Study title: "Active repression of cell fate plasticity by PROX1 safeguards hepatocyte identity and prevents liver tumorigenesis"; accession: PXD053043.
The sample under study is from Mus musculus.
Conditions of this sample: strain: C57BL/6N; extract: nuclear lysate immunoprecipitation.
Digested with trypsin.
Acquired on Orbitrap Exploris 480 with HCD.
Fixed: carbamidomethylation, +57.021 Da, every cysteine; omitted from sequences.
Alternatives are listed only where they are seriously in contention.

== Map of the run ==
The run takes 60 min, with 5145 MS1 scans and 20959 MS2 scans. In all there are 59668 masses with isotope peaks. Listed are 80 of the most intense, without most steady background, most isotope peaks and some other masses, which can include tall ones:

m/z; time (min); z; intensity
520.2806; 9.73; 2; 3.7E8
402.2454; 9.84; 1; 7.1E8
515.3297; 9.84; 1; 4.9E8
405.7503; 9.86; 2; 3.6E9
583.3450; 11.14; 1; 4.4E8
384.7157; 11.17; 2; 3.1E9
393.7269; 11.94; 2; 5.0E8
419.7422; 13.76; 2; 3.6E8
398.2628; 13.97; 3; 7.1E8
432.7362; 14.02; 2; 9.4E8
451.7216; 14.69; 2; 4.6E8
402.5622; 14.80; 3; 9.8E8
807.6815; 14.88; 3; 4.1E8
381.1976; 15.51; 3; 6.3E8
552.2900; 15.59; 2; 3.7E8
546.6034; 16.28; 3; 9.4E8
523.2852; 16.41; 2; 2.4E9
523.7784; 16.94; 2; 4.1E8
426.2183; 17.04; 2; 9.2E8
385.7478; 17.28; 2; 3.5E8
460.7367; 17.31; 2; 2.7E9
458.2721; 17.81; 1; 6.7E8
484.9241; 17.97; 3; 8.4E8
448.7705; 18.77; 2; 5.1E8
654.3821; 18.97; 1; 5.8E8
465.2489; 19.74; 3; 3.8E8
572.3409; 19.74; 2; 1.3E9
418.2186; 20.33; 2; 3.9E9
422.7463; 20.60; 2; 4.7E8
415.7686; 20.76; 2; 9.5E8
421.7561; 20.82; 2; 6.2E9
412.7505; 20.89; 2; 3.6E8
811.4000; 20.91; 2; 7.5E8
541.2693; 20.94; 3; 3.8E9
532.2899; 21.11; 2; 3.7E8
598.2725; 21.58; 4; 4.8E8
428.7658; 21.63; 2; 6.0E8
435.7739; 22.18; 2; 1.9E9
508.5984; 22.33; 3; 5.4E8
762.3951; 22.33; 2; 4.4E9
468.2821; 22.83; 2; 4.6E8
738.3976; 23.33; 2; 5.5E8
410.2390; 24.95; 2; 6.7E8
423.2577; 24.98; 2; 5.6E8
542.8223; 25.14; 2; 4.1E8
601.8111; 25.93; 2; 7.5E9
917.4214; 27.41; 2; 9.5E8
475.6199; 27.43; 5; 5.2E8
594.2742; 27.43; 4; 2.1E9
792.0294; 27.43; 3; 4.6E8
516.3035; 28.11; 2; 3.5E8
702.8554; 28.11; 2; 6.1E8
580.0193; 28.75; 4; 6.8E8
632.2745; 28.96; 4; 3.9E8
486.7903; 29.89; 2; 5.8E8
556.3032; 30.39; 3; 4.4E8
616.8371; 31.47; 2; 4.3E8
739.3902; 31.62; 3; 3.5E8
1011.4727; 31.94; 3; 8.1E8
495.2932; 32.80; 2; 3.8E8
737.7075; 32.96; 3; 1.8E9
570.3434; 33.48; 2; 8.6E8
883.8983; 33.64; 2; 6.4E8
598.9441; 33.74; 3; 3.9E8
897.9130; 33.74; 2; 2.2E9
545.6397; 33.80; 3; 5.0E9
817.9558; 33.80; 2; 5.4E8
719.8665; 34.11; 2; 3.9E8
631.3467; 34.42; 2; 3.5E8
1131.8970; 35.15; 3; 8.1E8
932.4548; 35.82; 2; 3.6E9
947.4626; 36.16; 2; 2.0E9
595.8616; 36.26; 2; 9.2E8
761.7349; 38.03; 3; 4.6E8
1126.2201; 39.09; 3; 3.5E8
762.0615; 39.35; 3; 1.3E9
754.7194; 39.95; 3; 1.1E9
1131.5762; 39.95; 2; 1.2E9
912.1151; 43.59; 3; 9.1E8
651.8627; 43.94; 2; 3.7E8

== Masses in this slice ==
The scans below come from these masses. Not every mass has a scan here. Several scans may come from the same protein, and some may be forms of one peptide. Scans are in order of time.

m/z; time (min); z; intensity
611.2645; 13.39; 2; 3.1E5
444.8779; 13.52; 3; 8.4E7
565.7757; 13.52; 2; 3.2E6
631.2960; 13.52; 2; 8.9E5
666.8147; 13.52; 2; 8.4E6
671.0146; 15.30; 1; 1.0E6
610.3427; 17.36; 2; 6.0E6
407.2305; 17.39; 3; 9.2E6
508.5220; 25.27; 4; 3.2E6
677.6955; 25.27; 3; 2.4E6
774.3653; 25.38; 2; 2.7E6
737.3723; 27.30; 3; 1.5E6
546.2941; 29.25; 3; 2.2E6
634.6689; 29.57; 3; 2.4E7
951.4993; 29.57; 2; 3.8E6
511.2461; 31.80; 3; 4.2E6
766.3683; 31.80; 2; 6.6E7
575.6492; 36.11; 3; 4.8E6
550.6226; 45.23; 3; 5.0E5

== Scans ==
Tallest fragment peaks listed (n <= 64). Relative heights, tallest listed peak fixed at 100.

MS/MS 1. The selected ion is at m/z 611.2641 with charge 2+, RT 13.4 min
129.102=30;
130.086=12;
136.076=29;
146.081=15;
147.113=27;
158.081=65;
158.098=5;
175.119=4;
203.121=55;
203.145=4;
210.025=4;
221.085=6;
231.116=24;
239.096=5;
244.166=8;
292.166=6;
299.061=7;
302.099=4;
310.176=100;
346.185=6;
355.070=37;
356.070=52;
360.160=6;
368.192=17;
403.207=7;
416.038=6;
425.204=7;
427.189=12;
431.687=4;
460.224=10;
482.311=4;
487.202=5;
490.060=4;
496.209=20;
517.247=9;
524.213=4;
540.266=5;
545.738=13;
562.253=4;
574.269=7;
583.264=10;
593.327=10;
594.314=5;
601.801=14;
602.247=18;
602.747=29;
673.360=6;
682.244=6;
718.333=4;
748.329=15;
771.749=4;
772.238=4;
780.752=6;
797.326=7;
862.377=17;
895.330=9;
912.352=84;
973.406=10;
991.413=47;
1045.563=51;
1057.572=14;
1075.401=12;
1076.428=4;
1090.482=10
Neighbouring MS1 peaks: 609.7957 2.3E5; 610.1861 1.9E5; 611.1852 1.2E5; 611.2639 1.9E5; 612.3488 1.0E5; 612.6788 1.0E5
Matches:
1. MVENHGEDYK [high, 99%]
Protein: Nucleolar protein 16 (Nop16, Q9CPT5)
Interpreted peaks: 147.113: y1 | 310.176: y2 | 425.204: y3 | 748.329: y6 | 862.377: y7 | 431.687: y7^2+ | 991.413: y8 | 496.209: y8^2+ | 1090.482: y9 | 545.738: y9^2+ | 231.116: b2 | 360.160: b3 | 797.326: b7 | 912.352: b8 | 129.102: y1-H2O | 130.086: y1-NH3 | 292.166: y2-H2O | 973.406: y8-H2O | 487.202: y8-H2O^2+ | 895.330: b8-NH3 | 203.121: a2 | 602.747: precursor-NH3^2+ | 302.099: int. GED | 136.076: Y immonium

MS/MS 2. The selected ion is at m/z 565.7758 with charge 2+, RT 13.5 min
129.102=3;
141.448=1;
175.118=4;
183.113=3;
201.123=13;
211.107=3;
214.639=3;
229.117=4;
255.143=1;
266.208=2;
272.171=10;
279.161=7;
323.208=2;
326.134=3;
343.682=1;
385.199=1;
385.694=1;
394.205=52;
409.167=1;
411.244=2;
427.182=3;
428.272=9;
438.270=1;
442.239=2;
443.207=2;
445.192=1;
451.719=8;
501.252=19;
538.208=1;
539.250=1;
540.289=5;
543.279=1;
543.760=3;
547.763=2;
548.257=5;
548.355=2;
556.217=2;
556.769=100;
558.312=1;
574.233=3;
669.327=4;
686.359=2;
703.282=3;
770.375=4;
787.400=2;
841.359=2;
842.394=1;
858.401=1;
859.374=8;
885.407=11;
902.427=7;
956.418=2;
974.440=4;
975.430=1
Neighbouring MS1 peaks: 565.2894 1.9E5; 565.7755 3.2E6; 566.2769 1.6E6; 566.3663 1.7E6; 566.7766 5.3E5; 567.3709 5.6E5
Matches:
1. EVDTEERPR [high, 99%]
Protein: Nucleolar protein 16 (Nop16, Q9CPT5)
Interpreted peaks: 175.118: y1 | 272.171: y2 | 428.272: y3 | 279.161: y4^2+ | 686.359: y5 | 343.682: y5^2+ | 787.400: y6 | 394.205: y6^2+ | 902.427: y7 | 451.719: y7^2+ | 501.252: y8^2+ | 229.117: b2 | 445.192: b4 | 574.233: b5 | 703.282: b6 | 859.374: b7 | 255.143: y2-NH3 | 411.244: y3-NH3 | 540.289: y4-NH3 | 669.327: y5-NH3 | 770.375: y6-NH3 | 385.199: y6-H2O^2+ | 385.694: y6-NH3^2+ | 885.407: y7-NH3 | 443.207: y7-NH3^2+ | 211.107: b2-H2O | 326.134: b3-H2O | 427.182: b4-H2O | 556.217: b5-H2O | 841.359: b7-H2O | 201.123: a2 | 556.769: precursor-H2O^2+

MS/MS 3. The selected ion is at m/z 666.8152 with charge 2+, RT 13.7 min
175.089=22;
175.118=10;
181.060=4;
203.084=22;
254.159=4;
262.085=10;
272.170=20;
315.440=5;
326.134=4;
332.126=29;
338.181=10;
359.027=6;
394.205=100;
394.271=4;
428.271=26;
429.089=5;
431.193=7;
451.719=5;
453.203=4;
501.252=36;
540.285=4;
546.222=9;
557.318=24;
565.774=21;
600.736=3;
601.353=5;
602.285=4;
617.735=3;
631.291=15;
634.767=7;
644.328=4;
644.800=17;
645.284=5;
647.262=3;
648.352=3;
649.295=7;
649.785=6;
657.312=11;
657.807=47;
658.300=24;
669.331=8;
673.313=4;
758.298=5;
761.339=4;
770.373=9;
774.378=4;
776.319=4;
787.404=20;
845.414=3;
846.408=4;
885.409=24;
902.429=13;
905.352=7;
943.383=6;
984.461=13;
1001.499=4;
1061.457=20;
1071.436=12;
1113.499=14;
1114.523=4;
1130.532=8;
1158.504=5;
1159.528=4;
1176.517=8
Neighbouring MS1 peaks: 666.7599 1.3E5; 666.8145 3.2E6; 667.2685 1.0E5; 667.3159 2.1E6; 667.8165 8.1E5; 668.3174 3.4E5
Against scan 2, the neutral mass is about 202.08 Da heavier. The two peak together, so the shorter may have broken off the longer in the ion source. The peaks in common include scan 2's y1, y2, y3, y6, y6^2+, y7, y7^2+ and y8^2+. Moved by the same mass: scan 2's b2 to 431.193 (b4 here), b4 to 647.262 (b6 here), b6 to 905.352 (b8 here), b7 to 1061.457 (b9 here).
Matches:
1. AMEVDTEERPR [high, 99%]
Protein: Nucleolar protein 16 (Nop16, Q9CPT5)
Interpreted peaks: 175.118: y1 | 272.170: y2 | 428.271: y3 | 557.318: y4 | 787.404: y6 | 394.205: y6^2+ | 902.429: y7 | 451.719: y7^2+ | 1001.499: y8 | 501.252: y8^2+ | 1130.532: y9 | 565.774: y9^2+ | 631.291: y10^2+ | 203.084: b2 | 332.126: b3 | 431.193: b4 | 546.222: b5 | 647.262: b6 | 905.352: b8 | 1061.457: b9 | 1158.504: b10 | 254.159: y2-H2O | 540.285: y4-NH3 | 669.331: y5-NH3 | 770.373: y6-NH3 | 885.409: y7-NH3 | 758.298: b7-H2O | 175.089: a2 | 657.807: precursor-H2O^2+ | 658.300: precursor-NH3^2+

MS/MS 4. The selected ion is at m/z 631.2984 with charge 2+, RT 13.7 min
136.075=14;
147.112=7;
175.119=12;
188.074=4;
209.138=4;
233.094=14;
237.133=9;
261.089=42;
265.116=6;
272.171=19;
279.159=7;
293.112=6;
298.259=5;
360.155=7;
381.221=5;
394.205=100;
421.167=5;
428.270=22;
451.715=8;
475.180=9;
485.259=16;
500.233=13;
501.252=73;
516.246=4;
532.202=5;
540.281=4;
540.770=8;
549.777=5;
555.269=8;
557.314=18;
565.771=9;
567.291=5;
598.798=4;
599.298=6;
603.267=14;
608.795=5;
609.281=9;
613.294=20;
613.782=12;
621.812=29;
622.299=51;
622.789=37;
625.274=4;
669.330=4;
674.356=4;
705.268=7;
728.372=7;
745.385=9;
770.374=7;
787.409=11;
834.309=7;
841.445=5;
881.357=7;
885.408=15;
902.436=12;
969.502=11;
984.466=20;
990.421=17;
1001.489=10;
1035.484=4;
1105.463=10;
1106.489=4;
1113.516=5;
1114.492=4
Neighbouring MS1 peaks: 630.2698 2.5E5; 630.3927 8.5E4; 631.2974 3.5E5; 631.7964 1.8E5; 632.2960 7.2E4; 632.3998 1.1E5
Against scan 3, this peptide measures about 71.03 Da lighter. The two peak together, so the shorter may have broken off the longer in the ion source. Shared peaks include scan 3's y4, y6, y6^2+, y7, y7^2+, y8, y8^2+ and y9^2+. Moved by the same mass: that scan's b3 to 261.089 (b2 here), b4 to 360.155 (b3 here), b5 to 475.180 (b4 here), b8 to 834.309 (b7 here), b9 to 990.421 (b8 here).
Matches:
1. MEVDTEERPR [high, 99%]
Protein: Nucleolar protein 16 (Nop16, Q9CPT5)
Interpreted peaks: 175.119: y1 | 272.171: y2 | 428.270: y3 | 557.314: y4 | 787.409: y6 | 394.205: y6^2+ | 902.436: y7 | 451.715: y7^2+ | 1001.489: y8 | 501.252: y8^2+ | 565.771: y9^2+ | 261.089: b2 | 360.155: b3 | 475.180: b4 | 705.268: b6 | 834.309: b7 | 990.421: b8 | 540.281: y4-NH3 | 669.330: y5-NH3 | 770.374: y6-NH3 | 885.408: y7-NH3 | 984.466: y8-NH3 | 1113.516: y9-NH3 | 233.094: a2 | 622.299: precursor-H2O^2+ | 622.789: precursor-NH3^2+

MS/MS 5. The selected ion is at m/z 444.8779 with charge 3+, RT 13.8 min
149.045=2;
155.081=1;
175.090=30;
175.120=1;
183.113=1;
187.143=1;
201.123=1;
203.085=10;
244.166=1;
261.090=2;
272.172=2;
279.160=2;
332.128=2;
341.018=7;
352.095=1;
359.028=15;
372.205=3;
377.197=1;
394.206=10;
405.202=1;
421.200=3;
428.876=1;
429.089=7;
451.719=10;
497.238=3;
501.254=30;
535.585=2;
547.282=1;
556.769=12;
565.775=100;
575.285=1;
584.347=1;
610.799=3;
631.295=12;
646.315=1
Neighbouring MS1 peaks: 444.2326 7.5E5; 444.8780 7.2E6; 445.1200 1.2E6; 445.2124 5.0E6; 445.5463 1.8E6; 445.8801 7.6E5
The same neutral mass as scan 3, at another charge and at about the same time. Shared peaks include scan 3's b3, y1, y2, y6^2+, y7^2+, y8^2+, y9^2+ and y10^2+.
Matches:
1. AMEVDTEERPR [high, 99%]
Protein: Nucleolar protein 16 (Nop16, Q9CPT5)
Interpreted peaks: 175.120: y1 | 272.172: y2 | 279.160: y4^2+ | 394.206: y6^2+ | 451.719: y7^2+ | 501.254: y8^2+ | 565.775: y9^2+ | 631.295: y10^2+ | 421.200: y10^3+ | 203.085: b2 | 332.128: b3 | 556.769: y9-H2O^2+ | 175.090: a2 | 261.090: int. ME

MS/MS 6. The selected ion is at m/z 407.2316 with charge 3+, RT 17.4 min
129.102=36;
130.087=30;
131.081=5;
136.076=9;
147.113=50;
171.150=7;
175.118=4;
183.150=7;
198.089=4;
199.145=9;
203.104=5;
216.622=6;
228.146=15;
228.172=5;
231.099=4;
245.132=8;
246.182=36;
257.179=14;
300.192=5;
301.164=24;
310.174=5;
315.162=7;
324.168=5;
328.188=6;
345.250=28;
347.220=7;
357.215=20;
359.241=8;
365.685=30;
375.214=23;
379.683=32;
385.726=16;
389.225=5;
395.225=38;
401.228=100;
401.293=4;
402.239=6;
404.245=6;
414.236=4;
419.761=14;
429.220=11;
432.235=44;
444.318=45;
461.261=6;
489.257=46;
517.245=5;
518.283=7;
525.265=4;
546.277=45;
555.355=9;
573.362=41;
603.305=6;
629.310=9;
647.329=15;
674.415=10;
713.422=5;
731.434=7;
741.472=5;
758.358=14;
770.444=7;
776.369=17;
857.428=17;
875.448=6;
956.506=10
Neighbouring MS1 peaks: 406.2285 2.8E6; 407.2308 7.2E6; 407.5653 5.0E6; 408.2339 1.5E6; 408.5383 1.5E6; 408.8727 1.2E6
Matches:
1. RAFGGGTEVVVK [high, 99%]
Interpreted peaks: 147.113: y1 | 246.182: y2 | 345.250: y3 | 444.318: y4 | 573.362: y5 | 674.415: y6 | 731.434: y7 | 228.146: b2 | 375.214: b3 | 432.235: b4 | 216.622: b4^2+ | 489.257: b5 | 245.132: b5^2+ | 546.277: b6 | 647.329: b7 | 324.168: b7^2+ | 776.369: b8 | 129.102: y1-H2O | 130.087: y1-NH3 | 228.172: y2-H2O | 555.355: y5-H2O | 713.422: y7-H2O | 357.215: y7-H2O^2+ | 770.444: y8-H2O | 385.726: y8-H2O^2+ | 414.236: y9-H2O^2+ | 629.310: b7-H2O | 315.162: b7-H2O^2+ | 758.358: b8-H2O | 379.683: b8-H2O^2+ | 857.428: b9-H2O | 429.220: b9-H2O^2+ | 347.220: a3 | 461.261: a5 | 518.283: a6 | 401.228: precursor-H2O^3+ | 171.150: int. VV-CO | 199.145: int. VV | 203.104: int. TE-CO | 231.099: int. TE | 310.174: int. EVV-H2O | 328.188: int. EVV

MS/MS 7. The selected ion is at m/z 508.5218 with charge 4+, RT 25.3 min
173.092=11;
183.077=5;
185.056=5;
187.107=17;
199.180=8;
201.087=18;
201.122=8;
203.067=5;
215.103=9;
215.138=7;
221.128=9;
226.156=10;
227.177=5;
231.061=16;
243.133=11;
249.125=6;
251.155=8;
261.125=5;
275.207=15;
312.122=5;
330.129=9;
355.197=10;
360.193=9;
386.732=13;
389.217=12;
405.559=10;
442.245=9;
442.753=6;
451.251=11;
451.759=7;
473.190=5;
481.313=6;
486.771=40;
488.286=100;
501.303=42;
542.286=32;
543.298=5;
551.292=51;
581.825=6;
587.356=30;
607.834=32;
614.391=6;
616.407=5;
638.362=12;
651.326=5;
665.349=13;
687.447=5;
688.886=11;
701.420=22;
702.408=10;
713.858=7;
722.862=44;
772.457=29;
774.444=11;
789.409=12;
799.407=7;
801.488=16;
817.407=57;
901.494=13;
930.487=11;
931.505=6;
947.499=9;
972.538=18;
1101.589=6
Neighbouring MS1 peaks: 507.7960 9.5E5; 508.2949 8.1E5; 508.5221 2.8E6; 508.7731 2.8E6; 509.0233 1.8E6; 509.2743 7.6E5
Matches:
1. KPYVVN[Deamidated]DLEAEASLPEKK [high, 99%]
Protein: Nucleolar protein 16 (Nop16, Q9CPT5)
Interpreted peaks: 275.207: y2 | 501.303: y4 | 251.155: y4^2+ | 614.391: y5 | 701.420: y6 | 772.457: y7 | 386.732: y7^2+ | 901.494: y8 | 451.251: y8^2+ | 972.538: y9 | 486.771: y9^2+ | 1101.589: y10 | 551.292: y10^2+ | 607.834: y11^2+ | 405.559: y11^3+ | 665.349: y12^2+ | 722.862: y13^2+ | 226.156: b2 | 389.217: b3 | 488.286: b4 | 587.356: b5 | 817.407: b7 | 930.487: b8 | 442.245: y8-H2O^2+ | 542.286: y10-H2O^2+ | 713.858: y13-H2O^2+ | 799.407: b7-H2O | 789.409: a7 | 173.092: int. EA-CO | 183.077: int. EA-H2O | 187.107: int. VN[Deamidated]-CO | 201.087: int. EA | 201.122: int. SL | 203.067: int. N[Deamidated]D-CO | 215.103: int. VN[Deamidated] | 215.138: int. LE-CO | 231.061: int. N[Deamidated]D | 243.133: int. LE | 261.125: int. PY | 330.129: int. VN[Deamidated]D | 355.197: int. PEK | 360.193: int. PYV | 473.190: int. N[Deamidated]DLE

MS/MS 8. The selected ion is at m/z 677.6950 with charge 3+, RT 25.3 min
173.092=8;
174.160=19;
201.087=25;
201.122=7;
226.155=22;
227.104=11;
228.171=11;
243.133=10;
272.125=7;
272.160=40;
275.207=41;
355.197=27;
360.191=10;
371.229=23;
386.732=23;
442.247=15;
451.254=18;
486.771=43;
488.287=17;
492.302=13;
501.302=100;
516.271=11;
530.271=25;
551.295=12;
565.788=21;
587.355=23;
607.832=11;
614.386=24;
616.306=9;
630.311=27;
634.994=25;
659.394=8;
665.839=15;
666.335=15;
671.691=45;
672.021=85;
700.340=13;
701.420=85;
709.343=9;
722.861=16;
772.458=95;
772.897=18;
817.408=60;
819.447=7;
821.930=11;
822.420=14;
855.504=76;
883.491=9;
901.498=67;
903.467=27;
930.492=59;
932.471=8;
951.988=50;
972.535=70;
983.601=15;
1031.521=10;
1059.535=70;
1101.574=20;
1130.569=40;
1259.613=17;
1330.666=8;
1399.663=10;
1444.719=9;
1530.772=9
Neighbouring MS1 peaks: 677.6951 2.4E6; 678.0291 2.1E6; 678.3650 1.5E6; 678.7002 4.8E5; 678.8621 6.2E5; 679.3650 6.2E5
Same neutral mass as scan 7, at another charge and at about the same time. Shared peaks include scan 7's y8, y8^2+, y9, y9^2+, y10, y10^2+, y11^2+ and y13^2+.
Matches:
1. KPYVVN[Deamidated]DLEAEASLPEKK [fairly high, 85%]
Protein: Nucleolar protein 16 (Nop16, Q9CPT5)
Interpreted peaks: 275.207: y2 | 501.302: y4 | 614.386: y5 | 701.420: y6 | 772.458: y7 | 386.732: y7^2+ | 901.498: y8 | 451.254: y8^2+ | 972.535: y9 | 486.771: y9^2+ | 1101.574: y10 | 551.295: y10^2+ | 607.832: y11^2+ | 1444.719: y13 | 722.861: y13^2+ | 821.930: y15^2+ | 903.467: y16^2+ | 951.988: y17^2+ | 634.994: y17^3+ | 226.155: b2 | 488.287: b4 | 587.355: b5 | 817.408: b7 | 930.492: b8 | 1059.535: b9 | 530.271: b9^2+ | 1130.569: b10 | 565.788: b10^2+ | 1259.613: b11 | 630.311: b11^2+ | 709.343: b13^2+ | 1530.772: b14 | 883.491: y8-H2O | 442.247: y8-H2O^2+ | 1399.663: b13-H2O | 700.340: b13-H2O^2+ | 671.691: precursor-H2O^3+ | 672.021: precursor-NH3^3+ | 173.092: int. EA-CO | 201.087: int. EA | 201.122: int. SL | 227.104: int. PE | 243.133: int. LE | 272.125: int. AEA | 272.160: int. ASL | 355.197: int. PEK | 360.191: int. PYV

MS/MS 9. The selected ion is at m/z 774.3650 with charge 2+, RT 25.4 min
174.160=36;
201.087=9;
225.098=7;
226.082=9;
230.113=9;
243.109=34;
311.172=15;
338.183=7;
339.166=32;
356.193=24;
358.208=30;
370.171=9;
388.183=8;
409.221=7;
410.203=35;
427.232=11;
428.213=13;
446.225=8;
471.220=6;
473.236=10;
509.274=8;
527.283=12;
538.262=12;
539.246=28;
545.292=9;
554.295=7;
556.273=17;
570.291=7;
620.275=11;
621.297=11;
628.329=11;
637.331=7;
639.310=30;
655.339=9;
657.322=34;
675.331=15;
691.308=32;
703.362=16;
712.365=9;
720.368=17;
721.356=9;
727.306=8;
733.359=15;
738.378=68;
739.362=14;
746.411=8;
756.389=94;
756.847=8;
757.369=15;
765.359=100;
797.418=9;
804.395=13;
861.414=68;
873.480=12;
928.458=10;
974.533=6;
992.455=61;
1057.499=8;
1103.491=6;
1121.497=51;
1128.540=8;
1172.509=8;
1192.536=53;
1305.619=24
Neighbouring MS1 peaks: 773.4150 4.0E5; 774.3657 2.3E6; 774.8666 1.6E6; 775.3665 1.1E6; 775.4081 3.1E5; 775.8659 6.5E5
Matches:
1. QNLAEMGLAM[Oxidation]DPNK [high, 99%]
Protein: Nucleolar protein 16 (Nop16, Q9CPT5)
Interpreted peaks: 358.208: y3 | 473.236: y4 | 620.275: y5 | 691.308: y6 | 804.395: y7 | 861.414: y8 | 992.455: y9 | 1121.497: y10 | 1192.536: y11 | 1305.619: y12 | 243.109: b2 | 356.193: b3 | 427.232: b4 | 556.273: b5 | 928.458: b9 | 797.418: y8-CH4SO | 1057.499: y10-CH4SO | 1103.491: y10-H2O | 1128.540: y11-CH4SO | 225.098: b2-H2O | 226.082: b2-NH3 | 338.183: b3-H2O | 339.166: b3-NH3 | 409.221: b4-H2O | 410.203: b4-NH3 | 538.262: b5-H2O | 539.246: b5-NH3 | 727.306: b7-NH3 | 1172.509: b11-H2O | 765.359: precursor-H2O^2+ | 201.087: int. AE | 428.213: int. NLAE

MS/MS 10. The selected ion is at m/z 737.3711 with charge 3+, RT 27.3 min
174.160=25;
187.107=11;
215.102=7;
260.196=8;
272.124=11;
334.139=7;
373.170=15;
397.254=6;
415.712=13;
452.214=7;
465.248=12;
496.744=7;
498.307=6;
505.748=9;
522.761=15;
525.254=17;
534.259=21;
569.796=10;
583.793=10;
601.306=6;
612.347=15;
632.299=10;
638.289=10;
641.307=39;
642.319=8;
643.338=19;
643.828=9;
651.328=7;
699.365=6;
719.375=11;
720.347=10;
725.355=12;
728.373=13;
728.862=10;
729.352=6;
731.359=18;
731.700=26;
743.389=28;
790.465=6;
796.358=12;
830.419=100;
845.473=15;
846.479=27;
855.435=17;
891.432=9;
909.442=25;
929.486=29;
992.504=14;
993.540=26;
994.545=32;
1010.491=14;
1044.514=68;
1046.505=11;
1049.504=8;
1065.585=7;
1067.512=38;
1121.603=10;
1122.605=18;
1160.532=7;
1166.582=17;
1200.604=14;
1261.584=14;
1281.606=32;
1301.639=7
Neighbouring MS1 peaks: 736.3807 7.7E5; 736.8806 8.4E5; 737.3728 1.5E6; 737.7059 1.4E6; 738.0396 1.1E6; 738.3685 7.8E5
Matches: none found

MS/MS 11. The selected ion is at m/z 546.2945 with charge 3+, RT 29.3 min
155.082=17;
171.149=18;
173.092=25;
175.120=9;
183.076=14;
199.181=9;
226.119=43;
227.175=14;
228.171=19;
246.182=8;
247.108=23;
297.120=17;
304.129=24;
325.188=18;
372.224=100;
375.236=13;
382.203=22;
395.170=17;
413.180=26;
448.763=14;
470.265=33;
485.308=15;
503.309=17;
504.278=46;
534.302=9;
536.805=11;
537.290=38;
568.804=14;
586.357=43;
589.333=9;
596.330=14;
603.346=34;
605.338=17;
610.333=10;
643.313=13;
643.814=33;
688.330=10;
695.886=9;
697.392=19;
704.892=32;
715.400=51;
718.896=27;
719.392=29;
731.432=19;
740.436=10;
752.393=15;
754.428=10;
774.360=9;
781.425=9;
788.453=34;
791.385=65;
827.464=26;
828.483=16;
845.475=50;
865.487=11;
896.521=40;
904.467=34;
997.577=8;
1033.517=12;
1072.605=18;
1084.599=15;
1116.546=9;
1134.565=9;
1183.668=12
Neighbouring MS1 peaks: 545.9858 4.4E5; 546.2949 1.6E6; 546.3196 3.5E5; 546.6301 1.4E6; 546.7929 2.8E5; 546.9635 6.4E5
Matches:
1. EANIHPFIETLPQK [high, 99%]
Protein: Phosphatidylcholine translocator ABCB4 (Abcb4, P21440)
Interpreted peaks: 372.224: y3 | 485.308: y4 | 586.357: y5 | 715.400: y6 | 828.483: y7 | 1072.605: y9 | 536.805: y9^2+ | 605.338: y10^2+ | 718.896: y12^2+ | 697.392: y6-H2O | 596.330: y10-H2O^2+ | 183.076: b2-H2O | 297.120: b3-H2O | 791.385: b7-H2O | 904.467: b8-H2O | 1033.517: b9-H2O | 1134.565: b10-H2O | 173.092: a2 | 719.392: y12^2+ iso1

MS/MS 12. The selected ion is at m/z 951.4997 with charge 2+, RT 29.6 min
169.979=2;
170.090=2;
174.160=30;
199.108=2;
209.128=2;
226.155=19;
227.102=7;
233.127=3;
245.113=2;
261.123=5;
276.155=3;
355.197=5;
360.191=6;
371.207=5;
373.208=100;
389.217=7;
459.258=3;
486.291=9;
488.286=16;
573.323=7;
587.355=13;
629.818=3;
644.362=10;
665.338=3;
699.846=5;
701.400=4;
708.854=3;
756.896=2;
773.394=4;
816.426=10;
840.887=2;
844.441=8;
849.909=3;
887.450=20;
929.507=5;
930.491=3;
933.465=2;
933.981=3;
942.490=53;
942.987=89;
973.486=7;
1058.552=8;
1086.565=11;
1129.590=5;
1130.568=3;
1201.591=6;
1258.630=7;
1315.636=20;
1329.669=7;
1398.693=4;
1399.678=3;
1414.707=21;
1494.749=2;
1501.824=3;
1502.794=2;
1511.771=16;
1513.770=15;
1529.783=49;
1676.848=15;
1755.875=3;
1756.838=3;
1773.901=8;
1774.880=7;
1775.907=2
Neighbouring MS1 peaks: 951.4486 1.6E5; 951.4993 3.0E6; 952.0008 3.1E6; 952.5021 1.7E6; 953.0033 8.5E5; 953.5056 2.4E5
Against scan 7, this peptide measures about 129.07 Da lighter. Recurring here: that scan's b2, b3, b4 and b5.
Matches:
1. KPYVVNDLEAEASLPEK [high, 99%]
Protein: Nucleolar protein 16 (Nop16, Q9CPT5)
Interpreted peaks: 276.155: y2 | 373.208: y3 | 486.291: y4 | 573.323: y5 | 644.362: y6 | 844.441: y8 | 973.486: y9 | 1086.565: y10 | 1201.591: y11 | 1315.636: y12 | 1414.707: y13 | 1513.770: y14 | 1676.848: y15 | 1773.901: y16 | 887.450: y16^2+ | 226.155: b2 | 389.217: b3 | 488.286: b4 | 587.355: b5 | 701.400: b6 | 816.426: b7 | 929.507: b8 | 1058.552: b9 | 1129.590: b10 | 1258.630: b11 | 629.818: b11^2+ | 1329.669: b12 | 665.338: b12^2+ | 708.854: b13^2+ | 1529.783: b14 | 1755.875: b16 | 355.197: y3-H2O | 209.128: b2-NH3 | 371.207: b3-H2O | 1398.693: b13-H2O | 1399.678: b13-NH3 | 699.846: b13-H2O^2+ | 1511.771: b14-H2O | 942.490: precursor-H2O^2+ | 942.987: precursor-NH3^2+ | 199.108: int. PE-CO | 227.102: int. PE | 233.127: int. PY-CO | 261.123: int. PY | 360.191: int. PYV | 459.258: int. PYVV

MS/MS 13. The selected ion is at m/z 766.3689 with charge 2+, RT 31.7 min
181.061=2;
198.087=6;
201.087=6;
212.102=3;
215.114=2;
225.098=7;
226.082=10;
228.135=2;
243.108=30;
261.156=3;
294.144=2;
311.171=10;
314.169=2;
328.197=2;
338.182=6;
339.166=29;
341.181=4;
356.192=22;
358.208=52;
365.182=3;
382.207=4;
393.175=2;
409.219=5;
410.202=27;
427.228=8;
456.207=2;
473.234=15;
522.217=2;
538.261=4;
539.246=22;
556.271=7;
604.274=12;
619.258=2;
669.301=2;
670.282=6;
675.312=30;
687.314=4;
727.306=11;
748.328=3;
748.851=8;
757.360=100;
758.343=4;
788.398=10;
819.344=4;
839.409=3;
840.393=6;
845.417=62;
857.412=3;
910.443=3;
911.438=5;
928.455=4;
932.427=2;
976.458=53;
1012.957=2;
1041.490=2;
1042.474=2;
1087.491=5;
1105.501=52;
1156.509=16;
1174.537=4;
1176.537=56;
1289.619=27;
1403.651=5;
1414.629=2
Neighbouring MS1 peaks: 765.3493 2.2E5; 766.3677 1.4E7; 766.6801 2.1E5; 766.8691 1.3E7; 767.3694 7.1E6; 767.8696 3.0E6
Relative to scan 9, this peptide measures about 15.99 Da lighter. Shared peaks include scan 9's b2, b3, b4, b5, b9, y3 and y4. Moved by the same mass: scan 9's y5 to 604.274, y6 to 675.312, y7 to 788.398, y8 to 845.417, y9 to 976.458.
Matches:
1. QNLAEMGLAMDPNK [high, 99%]
Protein: Nucleolar protein 16 (Nop16, Q9CPT5)
Interpreted peaks: 261.156: y2 | 358.208: y3 | 473.234: y4 | 604.274: y5 | 675.312: y6 | 788.398: y7 | 845.417: y8 | 976.458: y9 | 1105.501: y10 | 1176.537: y11 | 1289.619: y12 | 1403.651: y13 | 243.108: b2 | 356.192: b3 | 427.228: b4 | 556.271: b5 | 687.314: b6 | 857.412: b8 | 928.455: b9 | 341.181: y3-NH3 | 456.207: y4-NH3 | 1087.491: y10-H2O | 225.098: b2-H2O | 226.082: b2-NH3 | 338.182: b3-H2O | 339.166: b3-NH3 | 409.219: b4-H2O | 410.202: b4-NH3 | 538.261: b5-H2O | 539.246: b5-NH3 | 669.301: b6-H2O | 670.282: b6-NH3 | 727.306: b7-NH3 | 839.409: b8-H2O | 840.393: b8-NH3 | 910.443: b9-H2O | 1041.490: b10-H2O | 1042.474: b10-NH3 | 1156.509: b11-H2O | 215.114: a2 | 328.197: a3 | 757.360: precursor-H2O^2+ | 201.087: int. AE | 212.102: int. PN | 228.135: int. NL | 314.169: int. LAE

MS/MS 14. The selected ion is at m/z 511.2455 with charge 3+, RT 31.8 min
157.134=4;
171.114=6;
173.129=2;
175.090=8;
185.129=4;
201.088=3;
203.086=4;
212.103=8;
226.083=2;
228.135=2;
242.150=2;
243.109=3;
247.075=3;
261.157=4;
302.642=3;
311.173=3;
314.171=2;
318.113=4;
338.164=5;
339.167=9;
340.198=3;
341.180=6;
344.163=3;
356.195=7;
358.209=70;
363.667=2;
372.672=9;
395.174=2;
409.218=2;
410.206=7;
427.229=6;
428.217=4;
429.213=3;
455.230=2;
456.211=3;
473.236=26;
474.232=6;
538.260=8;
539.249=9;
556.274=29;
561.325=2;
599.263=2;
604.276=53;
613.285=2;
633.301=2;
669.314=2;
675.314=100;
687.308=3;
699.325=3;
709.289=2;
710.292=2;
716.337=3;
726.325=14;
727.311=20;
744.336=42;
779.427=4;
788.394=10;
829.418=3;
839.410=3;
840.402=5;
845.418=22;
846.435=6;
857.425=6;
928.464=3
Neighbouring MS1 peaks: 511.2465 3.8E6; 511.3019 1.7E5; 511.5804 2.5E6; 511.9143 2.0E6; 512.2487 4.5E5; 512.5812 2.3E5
The same neutral mass as scan 13, in a different charge state and at about the same time. The peaks in common include scan 13's b9, y2, y3, y4, y5, y6, y7 and y8.
Matches:
1. QNLAEMGLAMDPNK [high, 99%]
Protein: Nucleolar protein 16 (Nop16, Q9CPT5)
Interpreted peaks: 261.157: y2 | 358.209: y3 | 473.236: y4 | 604.276: y5 | 302.642: y5^2+ | 675.314: y6 | 338.164: y6^2+ | 788.394: y7 | 845.418: y8 | 243.109: b2 | 356.195: b3 | 427.229: b4 | 556.274: b5 | 687.308: b6 | 744.336: b7 | 857.425: b8 | 928.464: b9 | 340.198: y3-H2O | 341.180: y3-NH3 | 455.230: y4-H2O | 456.211: y4-NH3 | 226.083: b2-NH3 | 339.167: b3-NH3 | 409.218: b4-H2O | 410.206: b4-NH3 | 538.260: b5-H2O | 539.249: b5-NH3 | 726.325: b7-H2O | 727.311: b7-NH3 | 839.410: b8-H2O | 840.402: b8-NH3 | 716.337: a7 | 157.134: int. LA-CO | 171.114: int. GL | 175.090: int. AM-CO | 185.129: int. LA | 201.088: int. AE | 203.086: int. AM | 212.103: int. PN | 228.135: int. NL | 242.150: int. GLA | 247.075: int. MD | 314.171: int. LAE | 318.113: int. EMG | 428.217: int. NLAE

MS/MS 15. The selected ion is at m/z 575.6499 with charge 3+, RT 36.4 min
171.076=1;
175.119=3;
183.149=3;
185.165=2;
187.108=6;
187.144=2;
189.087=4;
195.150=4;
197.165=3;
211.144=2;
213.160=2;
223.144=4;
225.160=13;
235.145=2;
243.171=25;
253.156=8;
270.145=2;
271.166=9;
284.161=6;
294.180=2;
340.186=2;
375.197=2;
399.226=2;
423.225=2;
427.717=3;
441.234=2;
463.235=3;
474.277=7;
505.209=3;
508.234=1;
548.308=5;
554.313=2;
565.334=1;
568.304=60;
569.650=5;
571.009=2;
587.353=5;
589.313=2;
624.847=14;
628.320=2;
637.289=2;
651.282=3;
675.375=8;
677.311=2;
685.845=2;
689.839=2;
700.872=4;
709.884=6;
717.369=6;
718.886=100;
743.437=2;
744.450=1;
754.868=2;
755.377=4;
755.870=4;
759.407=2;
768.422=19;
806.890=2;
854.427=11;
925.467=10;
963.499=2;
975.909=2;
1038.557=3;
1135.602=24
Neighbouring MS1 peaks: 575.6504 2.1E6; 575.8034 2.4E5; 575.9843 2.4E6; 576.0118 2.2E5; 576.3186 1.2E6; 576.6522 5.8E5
Matches: unidentified

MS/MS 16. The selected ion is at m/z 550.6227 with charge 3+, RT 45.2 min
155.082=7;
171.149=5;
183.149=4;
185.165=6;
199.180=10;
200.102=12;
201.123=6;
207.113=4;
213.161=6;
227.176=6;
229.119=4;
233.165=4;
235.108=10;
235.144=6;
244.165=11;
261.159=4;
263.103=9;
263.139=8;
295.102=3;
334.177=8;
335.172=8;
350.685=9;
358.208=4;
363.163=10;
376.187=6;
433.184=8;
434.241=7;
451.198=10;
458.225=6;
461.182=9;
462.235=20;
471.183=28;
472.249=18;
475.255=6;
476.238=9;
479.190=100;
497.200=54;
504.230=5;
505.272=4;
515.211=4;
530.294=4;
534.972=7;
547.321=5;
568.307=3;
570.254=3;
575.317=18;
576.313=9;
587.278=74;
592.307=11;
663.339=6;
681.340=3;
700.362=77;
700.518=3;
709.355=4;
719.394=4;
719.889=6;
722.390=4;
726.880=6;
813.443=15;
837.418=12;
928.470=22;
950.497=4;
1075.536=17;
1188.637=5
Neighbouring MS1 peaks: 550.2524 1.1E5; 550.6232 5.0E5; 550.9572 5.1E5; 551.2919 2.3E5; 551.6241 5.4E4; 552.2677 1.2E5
Matches:
1. GAAYVIFDIIDNNPK [high, 99%]
Protein: Phosphatidylcholine translocator ABCB4 (Abcb4, P21440)
Interpreted peaks: 244.165: y2 | 358.208: y3 | 472.249: y4 | 587.278: y5 | 700.362: y6 | 350.685: y6^2+ | 813.443: y7 | 928.470: y8 | 1075.536: y9 | 1188.637: y10 | 200.102: b3 | 363.163: b4 | 462.235: b5 | 575.317: b6 | 722.390: b7 | 837.418: b8 | 950.497: b9 | 570.254: y5-NH3 | 335.172: a4 | 434.241: a5 | 547.321: a6 | 185.165: int. VI-CO | 199.180: int. II-CO | 201.123: int. DI-CO | 207.113: int. AY-CO | 213.161: int. VI | 227.176: int. II | 229.119: int. DI | 233.165: int. IF-CO | 235.108: int. AY | 235.144: int. YV-CO | 261.159: int. IF | 263.103: int. FD | 263.139: int. YV | 334.177: int. AYV | 376.187: int. IFD | 475.255: int. VIFD

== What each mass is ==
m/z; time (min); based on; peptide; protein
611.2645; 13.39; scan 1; MVENHGEDYK; Nop16
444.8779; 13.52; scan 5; AMEVDTEERPR; Nop16
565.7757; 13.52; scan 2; EVDTEERPR; Nop16
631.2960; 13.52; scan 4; MEVDTEERPR; Nop16
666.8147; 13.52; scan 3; AMEVDTEERPR; Nop16
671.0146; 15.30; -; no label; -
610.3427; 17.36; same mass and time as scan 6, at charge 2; RAFGGGTEVVVK; -
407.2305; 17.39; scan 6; RAFGGGTEVVVK; -
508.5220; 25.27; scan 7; KPYVVN[Deamidated]DLEAEASLPEKK; Nop16
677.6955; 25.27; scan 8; KPYVVN[Deamidated]DLEAEASLPEKK; Nop16
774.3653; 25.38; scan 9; QNLAEMGLAM[Oxidation]DPNK; Nop16
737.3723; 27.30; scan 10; no label; -
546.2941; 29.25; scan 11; EANIHPFIETLPQK; Abcb4
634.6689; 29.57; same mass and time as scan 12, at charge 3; KPYVVNDLEAEASLPEK; Nop16
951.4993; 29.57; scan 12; KPYVVNDLEAEASLPEK; Nop16
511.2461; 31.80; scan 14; QNLAEMGLAMDPNK; Nop16
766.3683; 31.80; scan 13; QNLAEMGLAMDPNK; Nop16
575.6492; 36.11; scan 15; no label; -
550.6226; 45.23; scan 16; GAAYVIFDIIDNNPK; Abcb4

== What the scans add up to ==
- Scans 1, 2, 3, 4, 5, 7, 8, 9, 12, 13 and 14: 7 peptides of Nucleolar protein 16 (Nop16, Q9CPT5). These scans cover residues 51-64, 75-85, 90-107 and 122-131 of its 178 residues.
- Scans 11 and 16: 2 peptides of Phosphatidylcholine translocator ABCB4 (Abcb4, P21440). These scans cover residues 359-373 and 1147-1160 of its 1276 residues.